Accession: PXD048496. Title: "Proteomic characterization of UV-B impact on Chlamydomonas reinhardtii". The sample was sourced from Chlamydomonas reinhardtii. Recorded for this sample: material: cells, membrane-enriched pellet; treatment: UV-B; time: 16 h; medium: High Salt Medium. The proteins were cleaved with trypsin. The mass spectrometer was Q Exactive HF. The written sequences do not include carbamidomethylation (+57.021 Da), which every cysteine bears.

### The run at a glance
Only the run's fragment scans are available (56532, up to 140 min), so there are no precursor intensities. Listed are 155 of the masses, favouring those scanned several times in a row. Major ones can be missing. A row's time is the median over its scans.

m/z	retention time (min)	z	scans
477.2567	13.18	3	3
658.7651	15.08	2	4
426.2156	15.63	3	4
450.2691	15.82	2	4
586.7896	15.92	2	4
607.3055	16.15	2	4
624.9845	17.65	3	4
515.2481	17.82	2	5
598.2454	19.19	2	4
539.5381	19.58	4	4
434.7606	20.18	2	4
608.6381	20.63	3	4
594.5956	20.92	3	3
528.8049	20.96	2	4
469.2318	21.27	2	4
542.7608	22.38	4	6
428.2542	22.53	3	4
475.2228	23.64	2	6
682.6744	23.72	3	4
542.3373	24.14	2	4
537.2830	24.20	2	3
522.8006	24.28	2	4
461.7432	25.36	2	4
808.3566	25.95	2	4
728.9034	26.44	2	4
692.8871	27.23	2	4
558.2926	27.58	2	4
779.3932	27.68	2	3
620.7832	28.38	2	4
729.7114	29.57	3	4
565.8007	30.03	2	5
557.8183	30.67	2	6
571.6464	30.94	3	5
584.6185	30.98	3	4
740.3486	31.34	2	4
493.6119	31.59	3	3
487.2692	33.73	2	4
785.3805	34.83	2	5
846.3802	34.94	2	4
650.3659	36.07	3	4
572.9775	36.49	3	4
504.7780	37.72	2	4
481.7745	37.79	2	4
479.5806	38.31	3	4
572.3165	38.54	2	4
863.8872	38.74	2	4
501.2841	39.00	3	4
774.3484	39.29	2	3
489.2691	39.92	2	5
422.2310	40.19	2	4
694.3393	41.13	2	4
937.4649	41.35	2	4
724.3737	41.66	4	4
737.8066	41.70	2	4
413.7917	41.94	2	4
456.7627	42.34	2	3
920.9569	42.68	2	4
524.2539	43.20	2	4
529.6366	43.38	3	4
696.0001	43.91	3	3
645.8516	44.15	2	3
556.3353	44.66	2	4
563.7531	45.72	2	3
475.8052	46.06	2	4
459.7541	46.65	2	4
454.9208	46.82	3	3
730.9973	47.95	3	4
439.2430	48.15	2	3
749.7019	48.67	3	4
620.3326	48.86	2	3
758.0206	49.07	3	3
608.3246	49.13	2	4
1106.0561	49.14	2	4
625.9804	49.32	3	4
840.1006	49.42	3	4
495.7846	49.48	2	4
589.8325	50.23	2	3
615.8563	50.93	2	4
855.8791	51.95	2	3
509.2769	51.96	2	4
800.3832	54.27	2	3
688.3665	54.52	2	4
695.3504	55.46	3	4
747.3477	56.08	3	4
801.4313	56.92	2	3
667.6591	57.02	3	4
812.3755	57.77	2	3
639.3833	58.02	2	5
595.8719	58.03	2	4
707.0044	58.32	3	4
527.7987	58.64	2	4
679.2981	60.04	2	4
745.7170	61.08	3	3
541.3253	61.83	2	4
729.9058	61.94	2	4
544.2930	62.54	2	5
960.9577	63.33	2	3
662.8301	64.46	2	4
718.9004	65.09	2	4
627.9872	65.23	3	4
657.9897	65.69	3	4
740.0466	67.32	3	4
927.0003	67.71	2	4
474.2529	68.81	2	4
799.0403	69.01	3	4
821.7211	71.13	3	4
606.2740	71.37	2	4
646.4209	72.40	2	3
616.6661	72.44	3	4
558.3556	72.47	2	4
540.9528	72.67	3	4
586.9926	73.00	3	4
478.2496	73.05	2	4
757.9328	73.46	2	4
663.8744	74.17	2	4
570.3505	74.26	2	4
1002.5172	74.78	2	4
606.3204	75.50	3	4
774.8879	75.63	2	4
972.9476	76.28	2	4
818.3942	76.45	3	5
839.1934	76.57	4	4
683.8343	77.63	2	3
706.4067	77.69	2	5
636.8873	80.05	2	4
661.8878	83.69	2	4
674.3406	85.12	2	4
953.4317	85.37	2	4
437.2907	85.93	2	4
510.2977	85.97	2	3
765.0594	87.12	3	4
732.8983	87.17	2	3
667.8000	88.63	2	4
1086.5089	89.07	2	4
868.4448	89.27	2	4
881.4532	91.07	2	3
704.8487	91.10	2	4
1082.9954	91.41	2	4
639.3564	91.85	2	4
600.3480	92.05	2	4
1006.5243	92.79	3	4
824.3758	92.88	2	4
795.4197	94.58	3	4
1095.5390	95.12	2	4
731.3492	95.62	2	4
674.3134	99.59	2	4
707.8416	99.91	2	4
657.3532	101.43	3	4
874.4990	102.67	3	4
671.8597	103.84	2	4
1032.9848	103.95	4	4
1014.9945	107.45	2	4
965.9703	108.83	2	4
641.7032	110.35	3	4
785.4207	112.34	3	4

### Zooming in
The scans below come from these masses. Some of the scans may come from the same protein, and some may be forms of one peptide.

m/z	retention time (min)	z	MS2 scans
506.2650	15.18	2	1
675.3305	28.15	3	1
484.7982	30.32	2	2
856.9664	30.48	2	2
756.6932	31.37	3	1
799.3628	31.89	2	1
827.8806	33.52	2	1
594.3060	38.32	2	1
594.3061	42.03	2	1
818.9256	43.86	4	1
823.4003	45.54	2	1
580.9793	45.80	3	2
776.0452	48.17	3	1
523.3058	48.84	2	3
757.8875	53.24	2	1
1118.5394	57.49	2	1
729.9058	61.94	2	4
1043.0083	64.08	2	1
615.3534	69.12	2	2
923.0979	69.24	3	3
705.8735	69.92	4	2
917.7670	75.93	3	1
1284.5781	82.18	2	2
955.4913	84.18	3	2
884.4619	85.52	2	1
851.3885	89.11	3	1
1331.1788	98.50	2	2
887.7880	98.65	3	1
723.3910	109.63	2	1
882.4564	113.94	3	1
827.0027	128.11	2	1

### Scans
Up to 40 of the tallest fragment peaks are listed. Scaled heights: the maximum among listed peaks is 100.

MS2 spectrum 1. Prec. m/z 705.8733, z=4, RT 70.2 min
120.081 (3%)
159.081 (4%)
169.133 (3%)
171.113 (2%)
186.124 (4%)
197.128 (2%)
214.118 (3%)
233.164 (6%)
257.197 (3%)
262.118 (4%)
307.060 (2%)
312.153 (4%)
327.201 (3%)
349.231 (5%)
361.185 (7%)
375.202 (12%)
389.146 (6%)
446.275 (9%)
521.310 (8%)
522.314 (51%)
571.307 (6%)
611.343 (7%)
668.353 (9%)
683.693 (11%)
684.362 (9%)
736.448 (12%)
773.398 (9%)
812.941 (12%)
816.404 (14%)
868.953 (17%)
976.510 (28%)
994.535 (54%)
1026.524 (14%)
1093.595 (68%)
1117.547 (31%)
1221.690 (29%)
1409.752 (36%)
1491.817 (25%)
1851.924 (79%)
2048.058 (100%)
Marked peaks: 522.31 -> y4; 736.45 -> y6; 994.54 -> y8; 1093.60 -> y9; 1221.69 -> y10; 611.34 -> y10^2+; 1491.82 -> y13; 868.95 -> y15^2+; 1851.92 -> y16; 2048.06 -> y18; 1117.55 -> y20^2+; 375.20 -> b3; 976.51 -> y8-H2O; 233.16 -> a2; 169.13 -> int. PV-CO; 171.11 -> int. LG; 186.12 -> int. NV-CO; 197.13 -> int. PV; 214.12 -> int. NV; 262.12 -> int. FN; 312.15 -> int. PVD; 327.20 -> int. NVL; 361.19 -> int. FNV; 120.08 -> imm. F
Ranked matches:
  IFNVLGEPVDNMGNVKVEETLPIHR (confidence 90%)

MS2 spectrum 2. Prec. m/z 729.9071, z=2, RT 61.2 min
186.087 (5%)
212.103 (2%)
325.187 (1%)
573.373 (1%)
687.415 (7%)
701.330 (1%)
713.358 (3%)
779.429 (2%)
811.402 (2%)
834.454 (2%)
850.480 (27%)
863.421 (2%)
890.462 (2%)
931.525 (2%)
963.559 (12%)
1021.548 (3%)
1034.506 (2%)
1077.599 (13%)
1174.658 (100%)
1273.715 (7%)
Marked peaks: 573.37 -> y5; 687.42 -> y6; 850.48 -> y7; 963.56 -> y8; 1077.60 -> y9; 1174.66 -> y10; 1273.72 -> y11; 186.09 -> b2; 212.10 -> int. PN; 325.19 -> int. QVP
Ranked matches:
  GQVPNIYNALTIR (confidence 99%)

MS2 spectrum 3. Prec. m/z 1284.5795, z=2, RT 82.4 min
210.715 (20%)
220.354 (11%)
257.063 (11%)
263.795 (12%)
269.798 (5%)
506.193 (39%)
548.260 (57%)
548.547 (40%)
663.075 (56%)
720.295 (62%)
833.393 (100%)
Marked peaks: 548.26 -> y4; 720.30 -> y6; 833.39 -> y7
Ranked matches:
  NSAGTEM(ox)AVTCEVQQLLGDNCVR (confidence 60%)
  none of these (confidence 40%)

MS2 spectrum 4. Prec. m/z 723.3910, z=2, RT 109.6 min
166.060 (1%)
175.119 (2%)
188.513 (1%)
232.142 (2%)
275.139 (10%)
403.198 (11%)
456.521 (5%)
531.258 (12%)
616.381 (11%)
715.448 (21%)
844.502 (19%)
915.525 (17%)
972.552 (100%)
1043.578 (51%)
Marked peaks: 175.12 -> y1; 232.14 -> y2; 616.38 -> y6; 715.45 -> y7; 844.50 -> y8; 915.53 -> y9; 972.55 -> y10; 1043.58 -> y11; 275.14 -> b2; 403.20 -> b3; 531.26 -> b5
Ranked matches:
  (fo)-FVQAGAEVSALLGR (confidence 85%)
  none of these (confidence 15%)

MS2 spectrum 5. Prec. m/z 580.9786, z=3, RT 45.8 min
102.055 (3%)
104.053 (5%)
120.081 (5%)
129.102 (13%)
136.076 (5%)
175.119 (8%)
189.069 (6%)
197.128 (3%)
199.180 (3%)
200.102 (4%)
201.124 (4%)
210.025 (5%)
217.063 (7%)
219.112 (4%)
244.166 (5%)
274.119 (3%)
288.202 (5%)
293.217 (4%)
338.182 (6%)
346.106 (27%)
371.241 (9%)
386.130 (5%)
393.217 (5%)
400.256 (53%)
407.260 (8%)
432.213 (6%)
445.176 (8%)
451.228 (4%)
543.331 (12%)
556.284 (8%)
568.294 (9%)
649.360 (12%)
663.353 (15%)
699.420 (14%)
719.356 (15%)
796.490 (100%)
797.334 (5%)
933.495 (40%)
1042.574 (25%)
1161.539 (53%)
Marked peaks: 400.26 -> y4; 796.49 -> y8; 217.06 -> b2; 346.11 -> b3; 445.18 -> b4; 129.10 -> y1-H2O; 189.07 -> a2; 102.06 -> imm. E; 104.05 -> imm. M
Ranked matches:
  (fo)-GMEVVDTGKPLSVPVGK (confidence 35%)
  none of these (confidence 65%)

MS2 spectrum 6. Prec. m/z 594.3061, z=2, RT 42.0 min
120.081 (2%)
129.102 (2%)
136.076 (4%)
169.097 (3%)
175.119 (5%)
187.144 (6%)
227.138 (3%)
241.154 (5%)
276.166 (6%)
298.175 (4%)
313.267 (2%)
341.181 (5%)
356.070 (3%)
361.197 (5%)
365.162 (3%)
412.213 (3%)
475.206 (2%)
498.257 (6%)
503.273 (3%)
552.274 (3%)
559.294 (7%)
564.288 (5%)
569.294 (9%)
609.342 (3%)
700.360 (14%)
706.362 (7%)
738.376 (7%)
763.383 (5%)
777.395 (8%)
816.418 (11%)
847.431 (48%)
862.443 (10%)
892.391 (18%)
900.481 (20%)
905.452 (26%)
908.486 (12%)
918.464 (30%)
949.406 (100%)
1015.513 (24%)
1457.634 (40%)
Marked peaks: 175.12 -> y1; 276.17 -> y2; 700.36 -> y6; 847.43 -> y7; 918.46 -> y8; 1015.51 -> y9; 341.18 -> b4; 120.08 -> imm. F
Ranked matches:
  TAPAFVD(-h2o)LDTR (confidence 45%)
  TAPAFVDLD(-h2o)TR (confidence 45%)
  none of these (confidence 10%)
Positional isomers that this scan does not fully resolve.

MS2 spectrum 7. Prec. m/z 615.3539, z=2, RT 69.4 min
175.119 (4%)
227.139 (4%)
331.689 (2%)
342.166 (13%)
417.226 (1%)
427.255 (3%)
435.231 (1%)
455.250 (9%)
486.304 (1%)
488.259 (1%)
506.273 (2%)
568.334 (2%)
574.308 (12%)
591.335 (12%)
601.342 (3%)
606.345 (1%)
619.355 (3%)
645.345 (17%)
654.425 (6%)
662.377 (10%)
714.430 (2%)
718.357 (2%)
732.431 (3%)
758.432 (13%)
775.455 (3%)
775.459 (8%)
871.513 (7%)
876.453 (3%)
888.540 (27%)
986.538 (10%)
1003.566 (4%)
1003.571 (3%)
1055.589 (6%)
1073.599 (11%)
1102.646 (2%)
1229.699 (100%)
Marked peaks: 175.12 -> y1; 591.34 -> y4; 662.38 -> y5; 331.69 -> y5^2+; 775.46 -> y6; 888.54 -> y7; 1003.57 -> y8; 1102.65 -> y9; 227.14 -> b2; 342.17 -> b3; 455.25 -> b4; 568.33 -> b5; 1055.59 -> b9; 574.31 -> y4-NH3; 645.35 -> y5-NH3; 758.43 -> y6-NH3; 871.51 -> y7-NH3; 986.54 -> y8-NH3; 427.26 -> a4; 606.35 -> precursor-H2O^2+; 1229.70 -> precursor; 417.23 -> int. PYR; 488.26 -> int. APYR
Ranked matches:
  (fo)-VVDLLAPYRR (confidence 90%)

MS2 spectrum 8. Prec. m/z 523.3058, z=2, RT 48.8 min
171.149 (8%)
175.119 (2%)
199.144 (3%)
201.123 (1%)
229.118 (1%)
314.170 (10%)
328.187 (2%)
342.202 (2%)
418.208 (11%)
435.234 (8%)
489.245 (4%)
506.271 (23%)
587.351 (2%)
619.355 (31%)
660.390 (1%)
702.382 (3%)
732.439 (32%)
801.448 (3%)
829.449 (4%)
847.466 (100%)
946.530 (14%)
Marked peaks: 175.12 -> y1; 435.23 -> y3; 506.27 -> y4; 619.36 -> y5; 732.44 -> y6; 847.47 -> y7; 946.53 -> y8; 199.14 -> b2; 314.17 -> b3; 418.21 -> y3-NH3; 489.25 -> y4-NH3; 829.45 -> y7-H2O; 171.15 -> a2; 201.12 -> int. DL-CO; 229.12 -> int. DL; 328.19 -> int. VDL; 342.20 -> int. DLL
Ranked matches:
  VVDLLAPYR (confidence 99%)

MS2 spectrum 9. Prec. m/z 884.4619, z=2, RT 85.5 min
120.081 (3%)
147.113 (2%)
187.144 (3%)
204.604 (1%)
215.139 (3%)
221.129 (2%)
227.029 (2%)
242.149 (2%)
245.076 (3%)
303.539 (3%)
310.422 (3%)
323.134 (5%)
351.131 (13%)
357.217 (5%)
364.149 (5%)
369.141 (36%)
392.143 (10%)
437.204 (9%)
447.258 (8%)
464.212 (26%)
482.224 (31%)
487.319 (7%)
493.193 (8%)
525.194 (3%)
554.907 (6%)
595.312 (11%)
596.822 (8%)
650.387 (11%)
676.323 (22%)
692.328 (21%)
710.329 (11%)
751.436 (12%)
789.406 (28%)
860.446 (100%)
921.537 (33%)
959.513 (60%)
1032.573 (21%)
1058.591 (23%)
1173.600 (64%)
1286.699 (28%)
Marked peaks: no assignments
Ranked matches: no confident match

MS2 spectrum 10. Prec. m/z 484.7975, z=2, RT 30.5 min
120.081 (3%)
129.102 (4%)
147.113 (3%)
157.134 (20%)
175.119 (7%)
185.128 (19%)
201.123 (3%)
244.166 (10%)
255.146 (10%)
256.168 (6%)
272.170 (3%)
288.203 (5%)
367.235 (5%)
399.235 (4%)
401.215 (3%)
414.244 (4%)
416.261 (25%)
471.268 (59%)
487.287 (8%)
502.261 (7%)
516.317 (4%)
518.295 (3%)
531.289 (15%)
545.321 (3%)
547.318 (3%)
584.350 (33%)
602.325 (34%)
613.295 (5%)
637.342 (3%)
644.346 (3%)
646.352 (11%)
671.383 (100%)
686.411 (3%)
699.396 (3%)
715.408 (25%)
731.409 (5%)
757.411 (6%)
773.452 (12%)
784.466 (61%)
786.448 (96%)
Marked peaks: 175.12 -> y1; 416.26 -> y4; 671.38 -> y7; 784.47 -> y8; 185.13 -> b2; 399.24 -> y4-NH3; 157.13 -> a2
Ranked matches:
  ALLASPGIAR (confidence 55%)
  ALLSAPGIAR (confidence 30%)
The order of two neighbouring residues is in doubt.

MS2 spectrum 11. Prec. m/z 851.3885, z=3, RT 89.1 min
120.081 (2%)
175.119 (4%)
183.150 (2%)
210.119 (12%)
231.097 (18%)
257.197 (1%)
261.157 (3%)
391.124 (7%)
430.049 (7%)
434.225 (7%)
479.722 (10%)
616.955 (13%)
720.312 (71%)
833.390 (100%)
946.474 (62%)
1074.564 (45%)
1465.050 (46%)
Marked peaks: 175.12 -> y1; 434.23 -> y3; 720.31 -> y6; 833.39 -> y7; 946.47 -> y8; 231.10 -> int. TE
Ranked matches:
  NSAGTEMAVTCEVQQLLGDNCVR (confidence 60%)
  none of these (confidence 40%)

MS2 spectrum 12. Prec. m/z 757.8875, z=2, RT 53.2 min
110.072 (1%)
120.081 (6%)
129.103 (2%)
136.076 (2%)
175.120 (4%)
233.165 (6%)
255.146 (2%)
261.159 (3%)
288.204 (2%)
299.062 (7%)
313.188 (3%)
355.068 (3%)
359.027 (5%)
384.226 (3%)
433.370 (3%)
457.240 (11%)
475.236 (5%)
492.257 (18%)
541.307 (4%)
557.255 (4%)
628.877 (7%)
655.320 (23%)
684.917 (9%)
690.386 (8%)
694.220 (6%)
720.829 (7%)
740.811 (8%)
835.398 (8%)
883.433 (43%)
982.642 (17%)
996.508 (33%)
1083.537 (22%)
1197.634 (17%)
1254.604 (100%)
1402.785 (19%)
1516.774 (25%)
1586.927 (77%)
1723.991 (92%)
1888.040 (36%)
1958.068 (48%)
Marked peaks: 175.12 -> y1; 492.26 -> y4; 655.32 -> y5; 883.43 -> y7; 996.51 -> y8; 1083.54 -> y9; 1254.60 -> y11; 261.16 -> b2; 475.24 -> y4-NH3; 233.17 -> a2; 120.08 -> imm. F; 136.08 -> imm. Y
Ranked matches:
  FLGNSLEVYPYGR (confidence 99%)

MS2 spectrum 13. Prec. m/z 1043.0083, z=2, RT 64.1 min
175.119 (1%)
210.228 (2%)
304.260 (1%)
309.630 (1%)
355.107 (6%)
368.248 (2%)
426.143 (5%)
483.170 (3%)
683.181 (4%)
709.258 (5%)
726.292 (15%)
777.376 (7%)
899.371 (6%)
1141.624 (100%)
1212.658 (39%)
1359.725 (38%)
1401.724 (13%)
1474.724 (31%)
Marked peaks: 175.12 -> y1; 1141.62 -> y10; 1212.66 -> y11; 1359.73 -> y12; 355.11 -> b3; 426.14 -> b4; 483.17 -> b5; 726.29 -> b7; 709.26 -> b7-NH3
Ranked matches:
  CPN(-nh3)AGKDFAPEEISAQVLR (confidence 40%)
  none of these (confidence 60%)

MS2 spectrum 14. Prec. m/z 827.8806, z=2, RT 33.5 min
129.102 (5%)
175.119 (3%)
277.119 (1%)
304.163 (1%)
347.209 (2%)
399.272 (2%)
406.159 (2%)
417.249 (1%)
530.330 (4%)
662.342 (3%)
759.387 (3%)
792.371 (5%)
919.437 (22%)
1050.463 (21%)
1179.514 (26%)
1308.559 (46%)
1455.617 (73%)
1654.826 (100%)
Marked peaks: 175.12 -> y1; 304.16 -> y2; 417.25 -> y3; 530.33 -> y4; 759.39 -> y6; 919.44 -> y7; 1050.46 -> y8; 1179.51 -> y9; 1308.56 -> y10; 1455.62 -> y11; 792.37 -> y12^2+; 347.21 -> b3; 277.12 -> int. FE; 406.16 -> int. FEE
Ranked matches:
  AKFEEMCNDLLER (confidence 99%)

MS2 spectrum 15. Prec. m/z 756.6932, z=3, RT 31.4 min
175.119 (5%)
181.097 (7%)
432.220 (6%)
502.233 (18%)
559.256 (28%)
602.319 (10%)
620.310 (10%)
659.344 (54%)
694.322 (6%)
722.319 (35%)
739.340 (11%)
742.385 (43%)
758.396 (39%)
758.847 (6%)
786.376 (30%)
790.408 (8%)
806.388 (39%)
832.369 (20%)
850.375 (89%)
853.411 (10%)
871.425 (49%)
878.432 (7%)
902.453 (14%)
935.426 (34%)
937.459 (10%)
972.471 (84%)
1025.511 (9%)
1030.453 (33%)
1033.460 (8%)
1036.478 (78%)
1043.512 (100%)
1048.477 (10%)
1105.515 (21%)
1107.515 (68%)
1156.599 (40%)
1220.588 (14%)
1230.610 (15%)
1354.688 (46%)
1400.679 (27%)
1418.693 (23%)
Marked peaks: 175.12 -> y1; 432.22 -> y3; 602.32 -> y5; 659.34 -> y6; 806.39 -> y7; 935.43 -> y8; 1036.48 -> y9; 1107.52 -> y10; 1220.59 -> y11; 1418.69 -> y13; 502.23 -> b5; 559.26 -> b6; 722.32 -> b7; 850.38 -> b8; 1048.48 -> b10; 742.39 -> y7-CH4SO; 871.43 -> y8-CH4SO; 972.47 -> y9-CH4SO; 1043.51 -> y10-CH4SO; 1156.60 -> y11-CH4SO; 1354.69 -> y13-CH4SO; 1400.68 -> y13-H2O; 181.10 -> b2-CH4SO; 786.38 -> b8-CH4SO; 832.37 -> b8-H2O; 694.32 -> a7
Ranked matches:
  M(ox)PSAVGYQPTLATEM(ox)GGLQER (confidence 99%)

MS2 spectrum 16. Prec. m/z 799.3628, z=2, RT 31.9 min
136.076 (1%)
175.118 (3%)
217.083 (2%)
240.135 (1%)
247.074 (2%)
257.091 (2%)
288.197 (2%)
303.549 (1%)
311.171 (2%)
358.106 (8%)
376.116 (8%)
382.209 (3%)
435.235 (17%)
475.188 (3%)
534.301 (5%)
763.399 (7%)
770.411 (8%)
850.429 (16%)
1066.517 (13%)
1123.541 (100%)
Marked peaks: 175.12 -> y1; 435.24 -> y3; 534.30 -> y4; 763.40 -> y6; 850.43 -> y7; 1066.52 -> y9; 1123.54 -> y10; 247.07 -> b2; 376.12 -> b3; 475.19 -> b4; 358.11 -> b3-H2O; 217.08 -> int. SE; 136.08 -> imm. Y
Ranked matches:
  (fo)-MSEVGSESTQVPYR (confidence 85%)
  none of these (confidence 15%)

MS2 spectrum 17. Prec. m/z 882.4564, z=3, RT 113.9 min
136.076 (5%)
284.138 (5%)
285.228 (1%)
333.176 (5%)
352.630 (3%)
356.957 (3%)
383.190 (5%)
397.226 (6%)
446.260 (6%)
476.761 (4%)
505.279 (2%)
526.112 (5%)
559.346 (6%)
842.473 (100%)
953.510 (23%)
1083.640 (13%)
Marked peaks: 333.18 -> y3; 446.26 -> y4; 559.35 -> y5; 842.47 -> y7; 953.51 -> y8-NH3; 476.76 -> y8-H2O^2+; 284.14 -> int. PW; 383.19 -> int. PAVD; 136.08 -> imm. Y
Ranked matches:
  GIYPAVDPLESTSTMLQPWILGEK (confidence 60%)
  none of these (confidence 40%)

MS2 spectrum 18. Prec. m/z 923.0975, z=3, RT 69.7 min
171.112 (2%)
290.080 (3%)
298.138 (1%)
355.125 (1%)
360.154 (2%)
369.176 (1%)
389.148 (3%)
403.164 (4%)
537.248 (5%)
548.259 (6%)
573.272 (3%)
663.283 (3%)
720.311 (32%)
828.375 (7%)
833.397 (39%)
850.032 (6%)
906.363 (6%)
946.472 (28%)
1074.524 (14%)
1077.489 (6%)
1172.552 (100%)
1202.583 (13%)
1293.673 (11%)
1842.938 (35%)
Marked peaks: 548.26 -> y4; 663.28 -> y5; 720.31 -> y6; 833.40 -> y7; 946.47 -> y8; 1074.52 -> y9; 1202.58 -> y10; 171.11 -> int. AV; 290.08 -> int. CE; 389.15 -> int. CEV
Ranked matches:
  AKNSAGTEM(ox)AVTCEVQQLLGDNCVR (confidence 90%)

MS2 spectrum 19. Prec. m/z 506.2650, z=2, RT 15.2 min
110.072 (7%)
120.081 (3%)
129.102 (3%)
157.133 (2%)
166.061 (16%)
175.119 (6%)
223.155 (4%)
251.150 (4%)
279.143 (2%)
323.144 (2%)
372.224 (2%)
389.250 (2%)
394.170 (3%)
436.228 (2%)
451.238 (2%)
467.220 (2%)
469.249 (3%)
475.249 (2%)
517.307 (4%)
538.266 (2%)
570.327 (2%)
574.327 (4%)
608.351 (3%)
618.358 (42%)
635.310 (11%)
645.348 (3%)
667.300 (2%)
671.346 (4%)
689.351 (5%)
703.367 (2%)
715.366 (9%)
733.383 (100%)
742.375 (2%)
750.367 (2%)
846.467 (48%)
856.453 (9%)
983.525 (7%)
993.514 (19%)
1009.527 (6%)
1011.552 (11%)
Marked peaks: 175.12 -> y1; 389.25 -> y3; 517.31 -> y4; 618.36 -> y5; 733.38 -> y6; 846.47 -> y7; 166.06 -> b1; 279.14 -> b2; 394.17 -> b3; 372.22 -> y3-NH3; 715.37 -> y6-H2O; 251.15 -> a2; 110.07 -> imm. H
Ranked matches:
  (fo)-HIDTQLTR (confidence 90%)

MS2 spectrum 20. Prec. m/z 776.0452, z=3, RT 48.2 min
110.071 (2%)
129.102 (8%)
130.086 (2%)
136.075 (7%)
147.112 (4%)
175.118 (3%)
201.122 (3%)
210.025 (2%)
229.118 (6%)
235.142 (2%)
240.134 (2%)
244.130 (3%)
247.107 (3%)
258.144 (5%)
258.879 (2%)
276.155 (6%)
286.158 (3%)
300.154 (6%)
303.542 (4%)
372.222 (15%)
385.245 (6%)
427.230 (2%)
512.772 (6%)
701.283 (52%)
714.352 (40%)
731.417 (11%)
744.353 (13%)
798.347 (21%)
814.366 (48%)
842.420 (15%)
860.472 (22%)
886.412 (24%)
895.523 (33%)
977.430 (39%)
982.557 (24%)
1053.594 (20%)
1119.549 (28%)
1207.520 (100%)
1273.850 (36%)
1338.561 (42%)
Marked peaks: 147.11 -> y1; 276.16 -> y2; 860.47 -> y8; 701.28 -> b6; 814.37 -> b7; 977.43 -> b8; 1207.52 -> b10; 1338.56 -> b11; 798.35 -> b13^2+; 129.10 -> y1-H2O; 130.09 -> y1-NH3; 258.14 -> y2-H2O; 201.12 -> int. DL-CO; 229.12 -> int. DL; 244.13 -> int. SGV; 136.08 -> imm. Y
Ranked matches:
  (fo)-TREGNDLYTEMKESGVIVEK (confidence 35%)
  none of these (confidence 65%)

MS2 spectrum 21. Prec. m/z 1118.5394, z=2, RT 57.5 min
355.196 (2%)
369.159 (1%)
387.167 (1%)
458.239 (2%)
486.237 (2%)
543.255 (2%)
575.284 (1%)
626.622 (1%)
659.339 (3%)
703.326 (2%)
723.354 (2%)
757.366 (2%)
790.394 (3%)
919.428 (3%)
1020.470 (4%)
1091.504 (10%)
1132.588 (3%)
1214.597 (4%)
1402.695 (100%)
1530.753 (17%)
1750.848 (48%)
Marked peaks: 659.34 -> y6; 790.39 -> y7; 919.43 -> y8; 1020.47 -> y9; 1091.50 -> y10; 1402.70 -> y13; 1530.75 -> y14; 1750.85 -> y16; 387.17 -> b4; 486.24 -> b5; 543.26 -> b6; 757.37 -> y14-NH3^2+; 369.16 -> b4-H2O; 458.24 -> a5; 355.20 -> int. PSAV; 575.28 -> int. PSAVGY
Ranked matches:
  MPSAVGYQPTLATEMGGLQER (confidence 99%)

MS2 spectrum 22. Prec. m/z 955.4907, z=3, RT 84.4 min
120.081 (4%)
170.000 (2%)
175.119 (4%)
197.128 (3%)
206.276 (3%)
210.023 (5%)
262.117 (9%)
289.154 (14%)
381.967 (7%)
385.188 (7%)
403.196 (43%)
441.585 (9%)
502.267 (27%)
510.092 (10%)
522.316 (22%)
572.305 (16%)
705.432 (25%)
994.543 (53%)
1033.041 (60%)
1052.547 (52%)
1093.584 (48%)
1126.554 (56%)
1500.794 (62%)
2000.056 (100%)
Marked peaks: 175.12 -> y1; 522.32 -> y4; 994.54 -> y8; 1093.58 -> y9; 289.15 -> b2; 403.20 -> b3; 502.27 -> b4; 2000.06 -> y18-CH4SO; 385.19 -> b3-H2O; 120.08 -> imm. F
Ranked matches:
  (fo)-IFNVLGEPVDNM(ox)GNVKVEETLPIHR (confidence 35%)
  none of these (confidence 65%)

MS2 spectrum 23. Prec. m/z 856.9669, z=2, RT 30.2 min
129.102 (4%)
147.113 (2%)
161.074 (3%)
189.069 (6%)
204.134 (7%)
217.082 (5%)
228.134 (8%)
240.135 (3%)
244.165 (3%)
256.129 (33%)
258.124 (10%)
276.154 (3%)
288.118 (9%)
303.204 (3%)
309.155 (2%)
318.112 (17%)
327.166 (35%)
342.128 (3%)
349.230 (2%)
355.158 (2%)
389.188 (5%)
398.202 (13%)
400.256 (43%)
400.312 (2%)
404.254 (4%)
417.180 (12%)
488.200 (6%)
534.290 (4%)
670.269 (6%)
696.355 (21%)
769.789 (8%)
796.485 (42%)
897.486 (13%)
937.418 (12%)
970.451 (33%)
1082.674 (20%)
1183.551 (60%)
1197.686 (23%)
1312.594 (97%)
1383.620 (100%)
Marked peaks: 147.11 -> y1; 204.13 -> y2; 303.20 -> y3; 400.26 -> y4; 796.49 -> y8; 1197.69 -> y12; 189.07 -> b2; 318.11 -> b3; 417.18 -> b4; 129.10 -> y1-H2O; 161.07 -> a2; 389.19 -> a4
Ranked matches:
  GMEVVDTGKPLSVPVGK (confidence 99%)

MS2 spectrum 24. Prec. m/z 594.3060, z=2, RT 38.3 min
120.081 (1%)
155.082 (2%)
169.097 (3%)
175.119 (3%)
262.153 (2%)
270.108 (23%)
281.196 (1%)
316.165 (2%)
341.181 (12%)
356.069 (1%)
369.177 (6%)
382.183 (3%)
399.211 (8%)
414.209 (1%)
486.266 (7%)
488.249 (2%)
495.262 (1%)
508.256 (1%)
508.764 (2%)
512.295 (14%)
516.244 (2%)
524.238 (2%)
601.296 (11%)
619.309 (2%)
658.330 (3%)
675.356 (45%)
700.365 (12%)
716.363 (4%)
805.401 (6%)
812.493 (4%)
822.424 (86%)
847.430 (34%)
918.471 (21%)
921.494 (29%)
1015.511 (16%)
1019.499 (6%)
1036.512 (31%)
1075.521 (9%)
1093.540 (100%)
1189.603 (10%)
Marked peaks: 175.12 -> y1; 486.27 -> y4; 601.30 -> y5; 700.37 -> y6; 847.43 -> y7; 918.47 -> y8; 1015.51 -> y9; 508.26 -> y9^2+; 341.18 -> b4; 488.25 -> b5; 155.08 -> b2-H2O; 316.17 -> int. PAF; 120.08 -> imm. F
Ranked matches:
  TAPAFVDLD(-h2o)TR (confidence 70%)
  TAPAFVDLDT(-h2o)R (confidence 15%)
  none of these (confidence 15%)
Positional isomers that this scan does not fully resolve.

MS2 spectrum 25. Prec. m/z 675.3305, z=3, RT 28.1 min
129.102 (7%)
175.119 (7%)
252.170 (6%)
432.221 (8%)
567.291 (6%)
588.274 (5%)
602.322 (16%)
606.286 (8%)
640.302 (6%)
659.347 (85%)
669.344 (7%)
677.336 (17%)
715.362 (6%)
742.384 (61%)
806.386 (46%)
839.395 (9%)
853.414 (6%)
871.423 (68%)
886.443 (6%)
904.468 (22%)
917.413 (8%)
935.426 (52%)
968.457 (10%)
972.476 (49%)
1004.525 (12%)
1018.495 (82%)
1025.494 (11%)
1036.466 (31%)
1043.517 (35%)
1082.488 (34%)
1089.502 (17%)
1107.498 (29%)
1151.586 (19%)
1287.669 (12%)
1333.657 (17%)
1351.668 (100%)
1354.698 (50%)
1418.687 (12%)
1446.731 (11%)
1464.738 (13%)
Relative to scan 15, the neutral mass is about 244.09 Da lighter. Recurring here: that scan's y3, y5, y6, y7, y8, y9, y10 and y13. Moved by the same mass: scan 15's b8 to 606.29 (b6 here).
Marked peaks: 175.12 -> y1; 432.22 -> y3; 602.32 -> y5; 659.35 -> y6; 806.39 -> y7; 935.43 -> y8; 1036.47 -> y9; 1107.50 -> y10; 1418.69 -> y13; 606.29 -> b6; 742.38 -> y7-CH4SO; 871.42 -> y8-CH4SO; 917.41 -> y8-H2O; 972.48 -> y9-CH4SO; 1089.50 -> y10-H2O; 1354.70 -> y13-CH4SO; 588.27 -> b6-H2O
Ranked matches:
  SAVGYQPTLATEM(ox)GGLQER (confidence 99%)

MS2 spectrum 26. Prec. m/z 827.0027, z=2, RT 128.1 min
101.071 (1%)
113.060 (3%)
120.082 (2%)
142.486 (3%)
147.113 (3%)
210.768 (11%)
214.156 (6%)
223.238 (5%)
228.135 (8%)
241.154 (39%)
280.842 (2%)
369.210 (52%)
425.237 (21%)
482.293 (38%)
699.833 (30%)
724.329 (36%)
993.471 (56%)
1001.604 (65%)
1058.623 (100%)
Marked peaks: 147.11 -> y1; 1001.60 -> y9; 1058.62 -> y10; 241.15 -> b2; 369.21 -> b3; 482.29 -> b4; 228.14 -> int. VQ; 425.24 -> int. PVLD; 101.07 -> imm. Q; 120.08 -> imm. F
Ranked matches:
  (fo)-IVQIIGPVLDIVFAK (confidence 40%)
  none of these (confidence 60%)

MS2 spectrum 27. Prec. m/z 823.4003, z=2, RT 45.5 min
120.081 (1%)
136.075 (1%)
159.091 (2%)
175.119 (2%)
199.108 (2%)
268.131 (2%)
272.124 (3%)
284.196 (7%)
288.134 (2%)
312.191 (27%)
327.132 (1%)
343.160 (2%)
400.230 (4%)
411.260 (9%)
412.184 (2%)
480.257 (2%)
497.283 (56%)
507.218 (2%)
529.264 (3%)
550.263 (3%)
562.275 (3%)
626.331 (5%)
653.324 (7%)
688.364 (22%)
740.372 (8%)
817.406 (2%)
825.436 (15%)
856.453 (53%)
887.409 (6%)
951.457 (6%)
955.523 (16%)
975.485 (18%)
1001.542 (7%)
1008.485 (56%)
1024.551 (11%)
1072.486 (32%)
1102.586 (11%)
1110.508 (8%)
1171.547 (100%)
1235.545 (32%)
Marked peaks: 175.12 -> y1; 400.23 -> y4; 497.28 -> y5; 626.33 -> y6; 740.37 -> y7; 887.41 -> y8; 1072.49 -> y10; 1235.55 -> y11; 199.11 -> b2; 312.19 -> b3; 411.26 -> b4; 480.26 -> y5-NH3; 1008.49 -> y10-CH4SO; 1171.55 -> y11-CH4SO; 284.20 -> a3; 136.08 -> imm. Y
Ranked matches:
  (fo)-VALVYGQM(ox)NEPPGAR (confidence 90%)

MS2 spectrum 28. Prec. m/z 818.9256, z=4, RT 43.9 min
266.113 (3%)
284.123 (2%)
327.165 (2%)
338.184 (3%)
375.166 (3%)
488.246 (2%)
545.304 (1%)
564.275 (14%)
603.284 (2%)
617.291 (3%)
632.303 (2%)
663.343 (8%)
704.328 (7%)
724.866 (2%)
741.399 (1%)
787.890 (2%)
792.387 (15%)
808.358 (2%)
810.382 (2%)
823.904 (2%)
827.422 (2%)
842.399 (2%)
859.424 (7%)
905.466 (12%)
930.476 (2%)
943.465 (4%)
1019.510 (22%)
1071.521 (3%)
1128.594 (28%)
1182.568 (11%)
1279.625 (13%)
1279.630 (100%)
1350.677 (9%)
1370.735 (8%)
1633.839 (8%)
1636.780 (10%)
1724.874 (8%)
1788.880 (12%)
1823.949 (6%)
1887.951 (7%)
Marked peaks: 603.28 -> y6; 704.33 -> y7; 1128.59 -> y11; 1370.74 -> y14; 823.90 -> y16^2+; 859.42 -> y17^2+; 1788.88 -> y18; 1887.95 -> y19; 827.42 -> y17-CH4SO^2+; 1724.87 -> y18-CH4SO; 1823.95 -> y19-CH4SO; 1071.52 -> y22-H2O^2+; 943.47 -> b19-NH3^2+
Ranked matches:
  EKVVGIDLGTTNSAVAAM(ox)EGGKPTIITNAEGGR (confidence 90%)

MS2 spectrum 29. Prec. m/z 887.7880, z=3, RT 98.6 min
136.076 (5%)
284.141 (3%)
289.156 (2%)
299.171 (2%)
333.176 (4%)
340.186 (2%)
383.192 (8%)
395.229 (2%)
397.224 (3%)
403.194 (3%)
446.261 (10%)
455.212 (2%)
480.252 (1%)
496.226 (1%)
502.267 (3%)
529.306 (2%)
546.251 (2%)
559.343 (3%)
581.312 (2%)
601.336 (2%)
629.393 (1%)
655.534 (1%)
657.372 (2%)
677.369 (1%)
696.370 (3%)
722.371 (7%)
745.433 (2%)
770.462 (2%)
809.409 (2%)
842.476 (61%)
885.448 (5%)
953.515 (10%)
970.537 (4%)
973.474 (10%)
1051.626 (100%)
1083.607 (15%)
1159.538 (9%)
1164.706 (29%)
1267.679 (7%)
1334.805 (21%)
Marked peaks: 333.18 -> y3; 446.26 -> y4; 559.34 -> y5; 745.43 -> y6; 842.48 -> y7; 970.54 -> y8; 1083.61 -> y9; 502.27 -> b5; 601.34 -> b6; 953.52 -> y8-NH3; 340.19 -> int. PLE; 383.19 -> int. PAVD; 397.22 -> int. PWI; 455.21 -> int. DPLE; 696.37 -> int. PWILGE; 136.08 -> imm. Y
Ranked matches:
  GIYPAVDPLESTSTM(ox)LQPWILGEK (confidence 90%)

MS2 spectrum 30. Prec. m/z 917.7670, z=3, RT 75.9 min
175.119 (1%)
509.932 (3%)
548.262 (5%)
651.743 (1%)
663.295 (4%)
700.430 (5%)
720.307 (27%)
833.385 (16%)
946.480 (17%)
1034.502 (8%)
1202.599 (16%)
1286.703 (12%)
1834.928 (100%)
Compared with scan 18, this peptide measures about 15.99 Da lighter. Recurring here: that scan's y4, y5, y6, y7, y8 and y10.
Marked peaks: 175.12 -> y1; 548.26 -> y4; 663.30 -> y5; 720.31 -> y6; 833.39 -> y7; 946.48 -> y8; 1202.60 -> y10
Ranked matches:
  AKNSAGTEMAVTCEVQQLLGDNCVR (confidence 90%)

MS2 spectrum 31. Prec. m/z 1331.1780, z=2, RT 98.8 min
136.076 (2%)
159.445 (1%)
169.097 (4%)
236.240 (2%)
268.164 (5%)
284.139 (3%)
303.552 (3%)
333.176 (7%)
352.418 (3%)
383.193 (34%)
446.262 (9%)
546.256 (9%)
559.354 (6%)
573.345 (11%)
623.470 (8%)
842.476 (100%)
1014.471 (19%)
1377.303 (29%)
Same neutral mass as scan 29, at another charge and at about the same time. The peaks in common include that scan's y3, y4, y5 and y7.
Marked peaks: 333.18 -> y3; 446.26 -> y4; 559.35 -> y5; 842.48 -> y7; 169.10 -> int. PA; 268.16 -> int. PAV; 284.14 -> int. PW; 383.19 -> int. PAVD; 136.08 -> imm. Y
Ranked matches:
  GIYPAVDPLESTSTM(ox)LQPWILGEK (confidence 60%)
  none of these (confidence 40%)

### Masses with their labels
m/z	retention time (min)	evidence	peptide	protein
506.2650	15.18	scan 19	(fo)-HIDTQLTR	Uncharacterized protein (A8HYV3)
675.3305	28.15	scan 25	SAVGYQPTLATEM(ox)GGLQER	atpB
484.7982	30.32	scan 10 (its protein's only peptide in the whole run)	ALLASPGIAR (uncertain)	Uncharacterized protein (A0A2K3E4S7), if the peptide is right (rests on one peptide)
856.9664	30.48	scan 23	GMEVVDTGKPLSVPVGK	atpB
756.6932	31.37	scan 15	M(ox)PSAVGYQPTLATEM(ox)GGLQER	atpB
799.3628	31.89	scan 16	(fo)-MSEVGSESTQVPYR	Uncharacterized protein (A8HYV3)
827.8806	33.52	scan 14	AKFEEMCNDLLER	Uncharacterized protein (A8HYV3)
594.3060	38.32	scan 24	TAPAFVDLD(-h2o)TR (site uncertain)	atpB
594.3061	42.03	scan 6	TAPAFVD(-h2o)LDTR (site uncertain)	atpB
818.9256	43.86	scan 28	EKVVGIDLGTTNSAVAAM(ox)EGGKPTIITNAEGGR	Uncharacterized protein (A8HYV3)
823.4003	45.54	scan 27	(fo)-VALVYGQM(ox)NEPPGAR	atpB
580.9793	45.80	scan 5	(fo)-GMEVVDTGKPLSVPVGK (only a guess)	atpB, if the peptide is right
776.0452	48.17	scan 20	(fo)-TREGNDLYTEMKESGVIVEK (only a guess)	atpB, if the peptide is right
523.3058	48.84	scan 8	VVDLLAPYR	atpB
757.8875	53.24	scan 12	FLGNSLEVYPYGR	Uncharacterized protein (A8JBN8)
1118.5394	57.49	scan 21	MPSAVGYQPTLATEMGGLQER	atpB
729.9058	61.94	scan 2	GQVPNIYNALTIR	atpB
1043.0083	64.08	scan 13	CPN(-nh3)AGKDFAPEEISAQVLR (only a guess)	Uncharacterized protein (A8HYV3), if the peptide is right
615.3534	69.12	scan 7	(fo)-VVDLLAPYRR	atpB
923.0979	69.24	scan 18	AKNSAGTEM(ox)AVTCEVQQLLGDNCVR	atpB
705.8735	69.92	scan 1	IFNVLGEPVDNMGNVKVEETLPIHR	atpB
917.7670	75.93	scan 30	AKNSAGTEMAVTCEVQQLLGDNCVR	atpB
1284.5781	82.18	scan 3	NSAGTEM(ox)AVTCEVQQLLGDNCVR (uncertain)	atpB, if the peptide is right
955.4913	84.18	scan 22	(fo)-IFNVLGEPVDNM(ox)GNVKVEETLPIHR (only a guess)	atpB, if the peptide is right
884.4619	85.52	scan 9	unassigned	-
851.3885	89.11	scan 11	NSAGTEMAVTCEVQQLLGDNCVR (uncertain)	atpB, if the peptide is right
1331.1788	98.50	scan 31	GIYPAVDPLESTSTM(ox)LQPWILGEK (uncertain)	atpB, if the peptide is right
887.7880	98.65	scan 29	GIYPAVDPLESTSTM(ox)LQPWILGEK	atpB
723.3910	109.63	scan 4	(fo)-FVQAGAEVSALLGR	atpB
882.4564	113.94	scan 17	GIYPAVDPLESTSTMLQPWILGEK (uncertain)	atpB, if the peptide is right
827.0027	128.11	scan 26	(fo)-IVQIIGPVLDIVFAK (only a guess)	atpB, if the peptide is right

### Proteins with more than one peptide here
- Scans 1, 2, 4, 6, 7, 8, 15, 18, 21, 23, 24, 25, 27, 29 and 30: 12 peptides of ATP synthase subunit beta, chloroplastic (atpB, P06541). These scans cover residues 28-65, 78-94, 100-135, 145-154, 222-236, 268-302 and 350-373 of its 481 residues. Scans 3, 5, 11, 17, 20, 22, 26 and 31 may belong here too.
- Scans 14, 16, 19 and 28: 4 peptides of Uncharacterized protein (CHLRE_06g250100v5, A8HYV3). These scans cover residues 41-73, 116-129 and 328-348 of its 679 residues. Scan 13 may belong here too.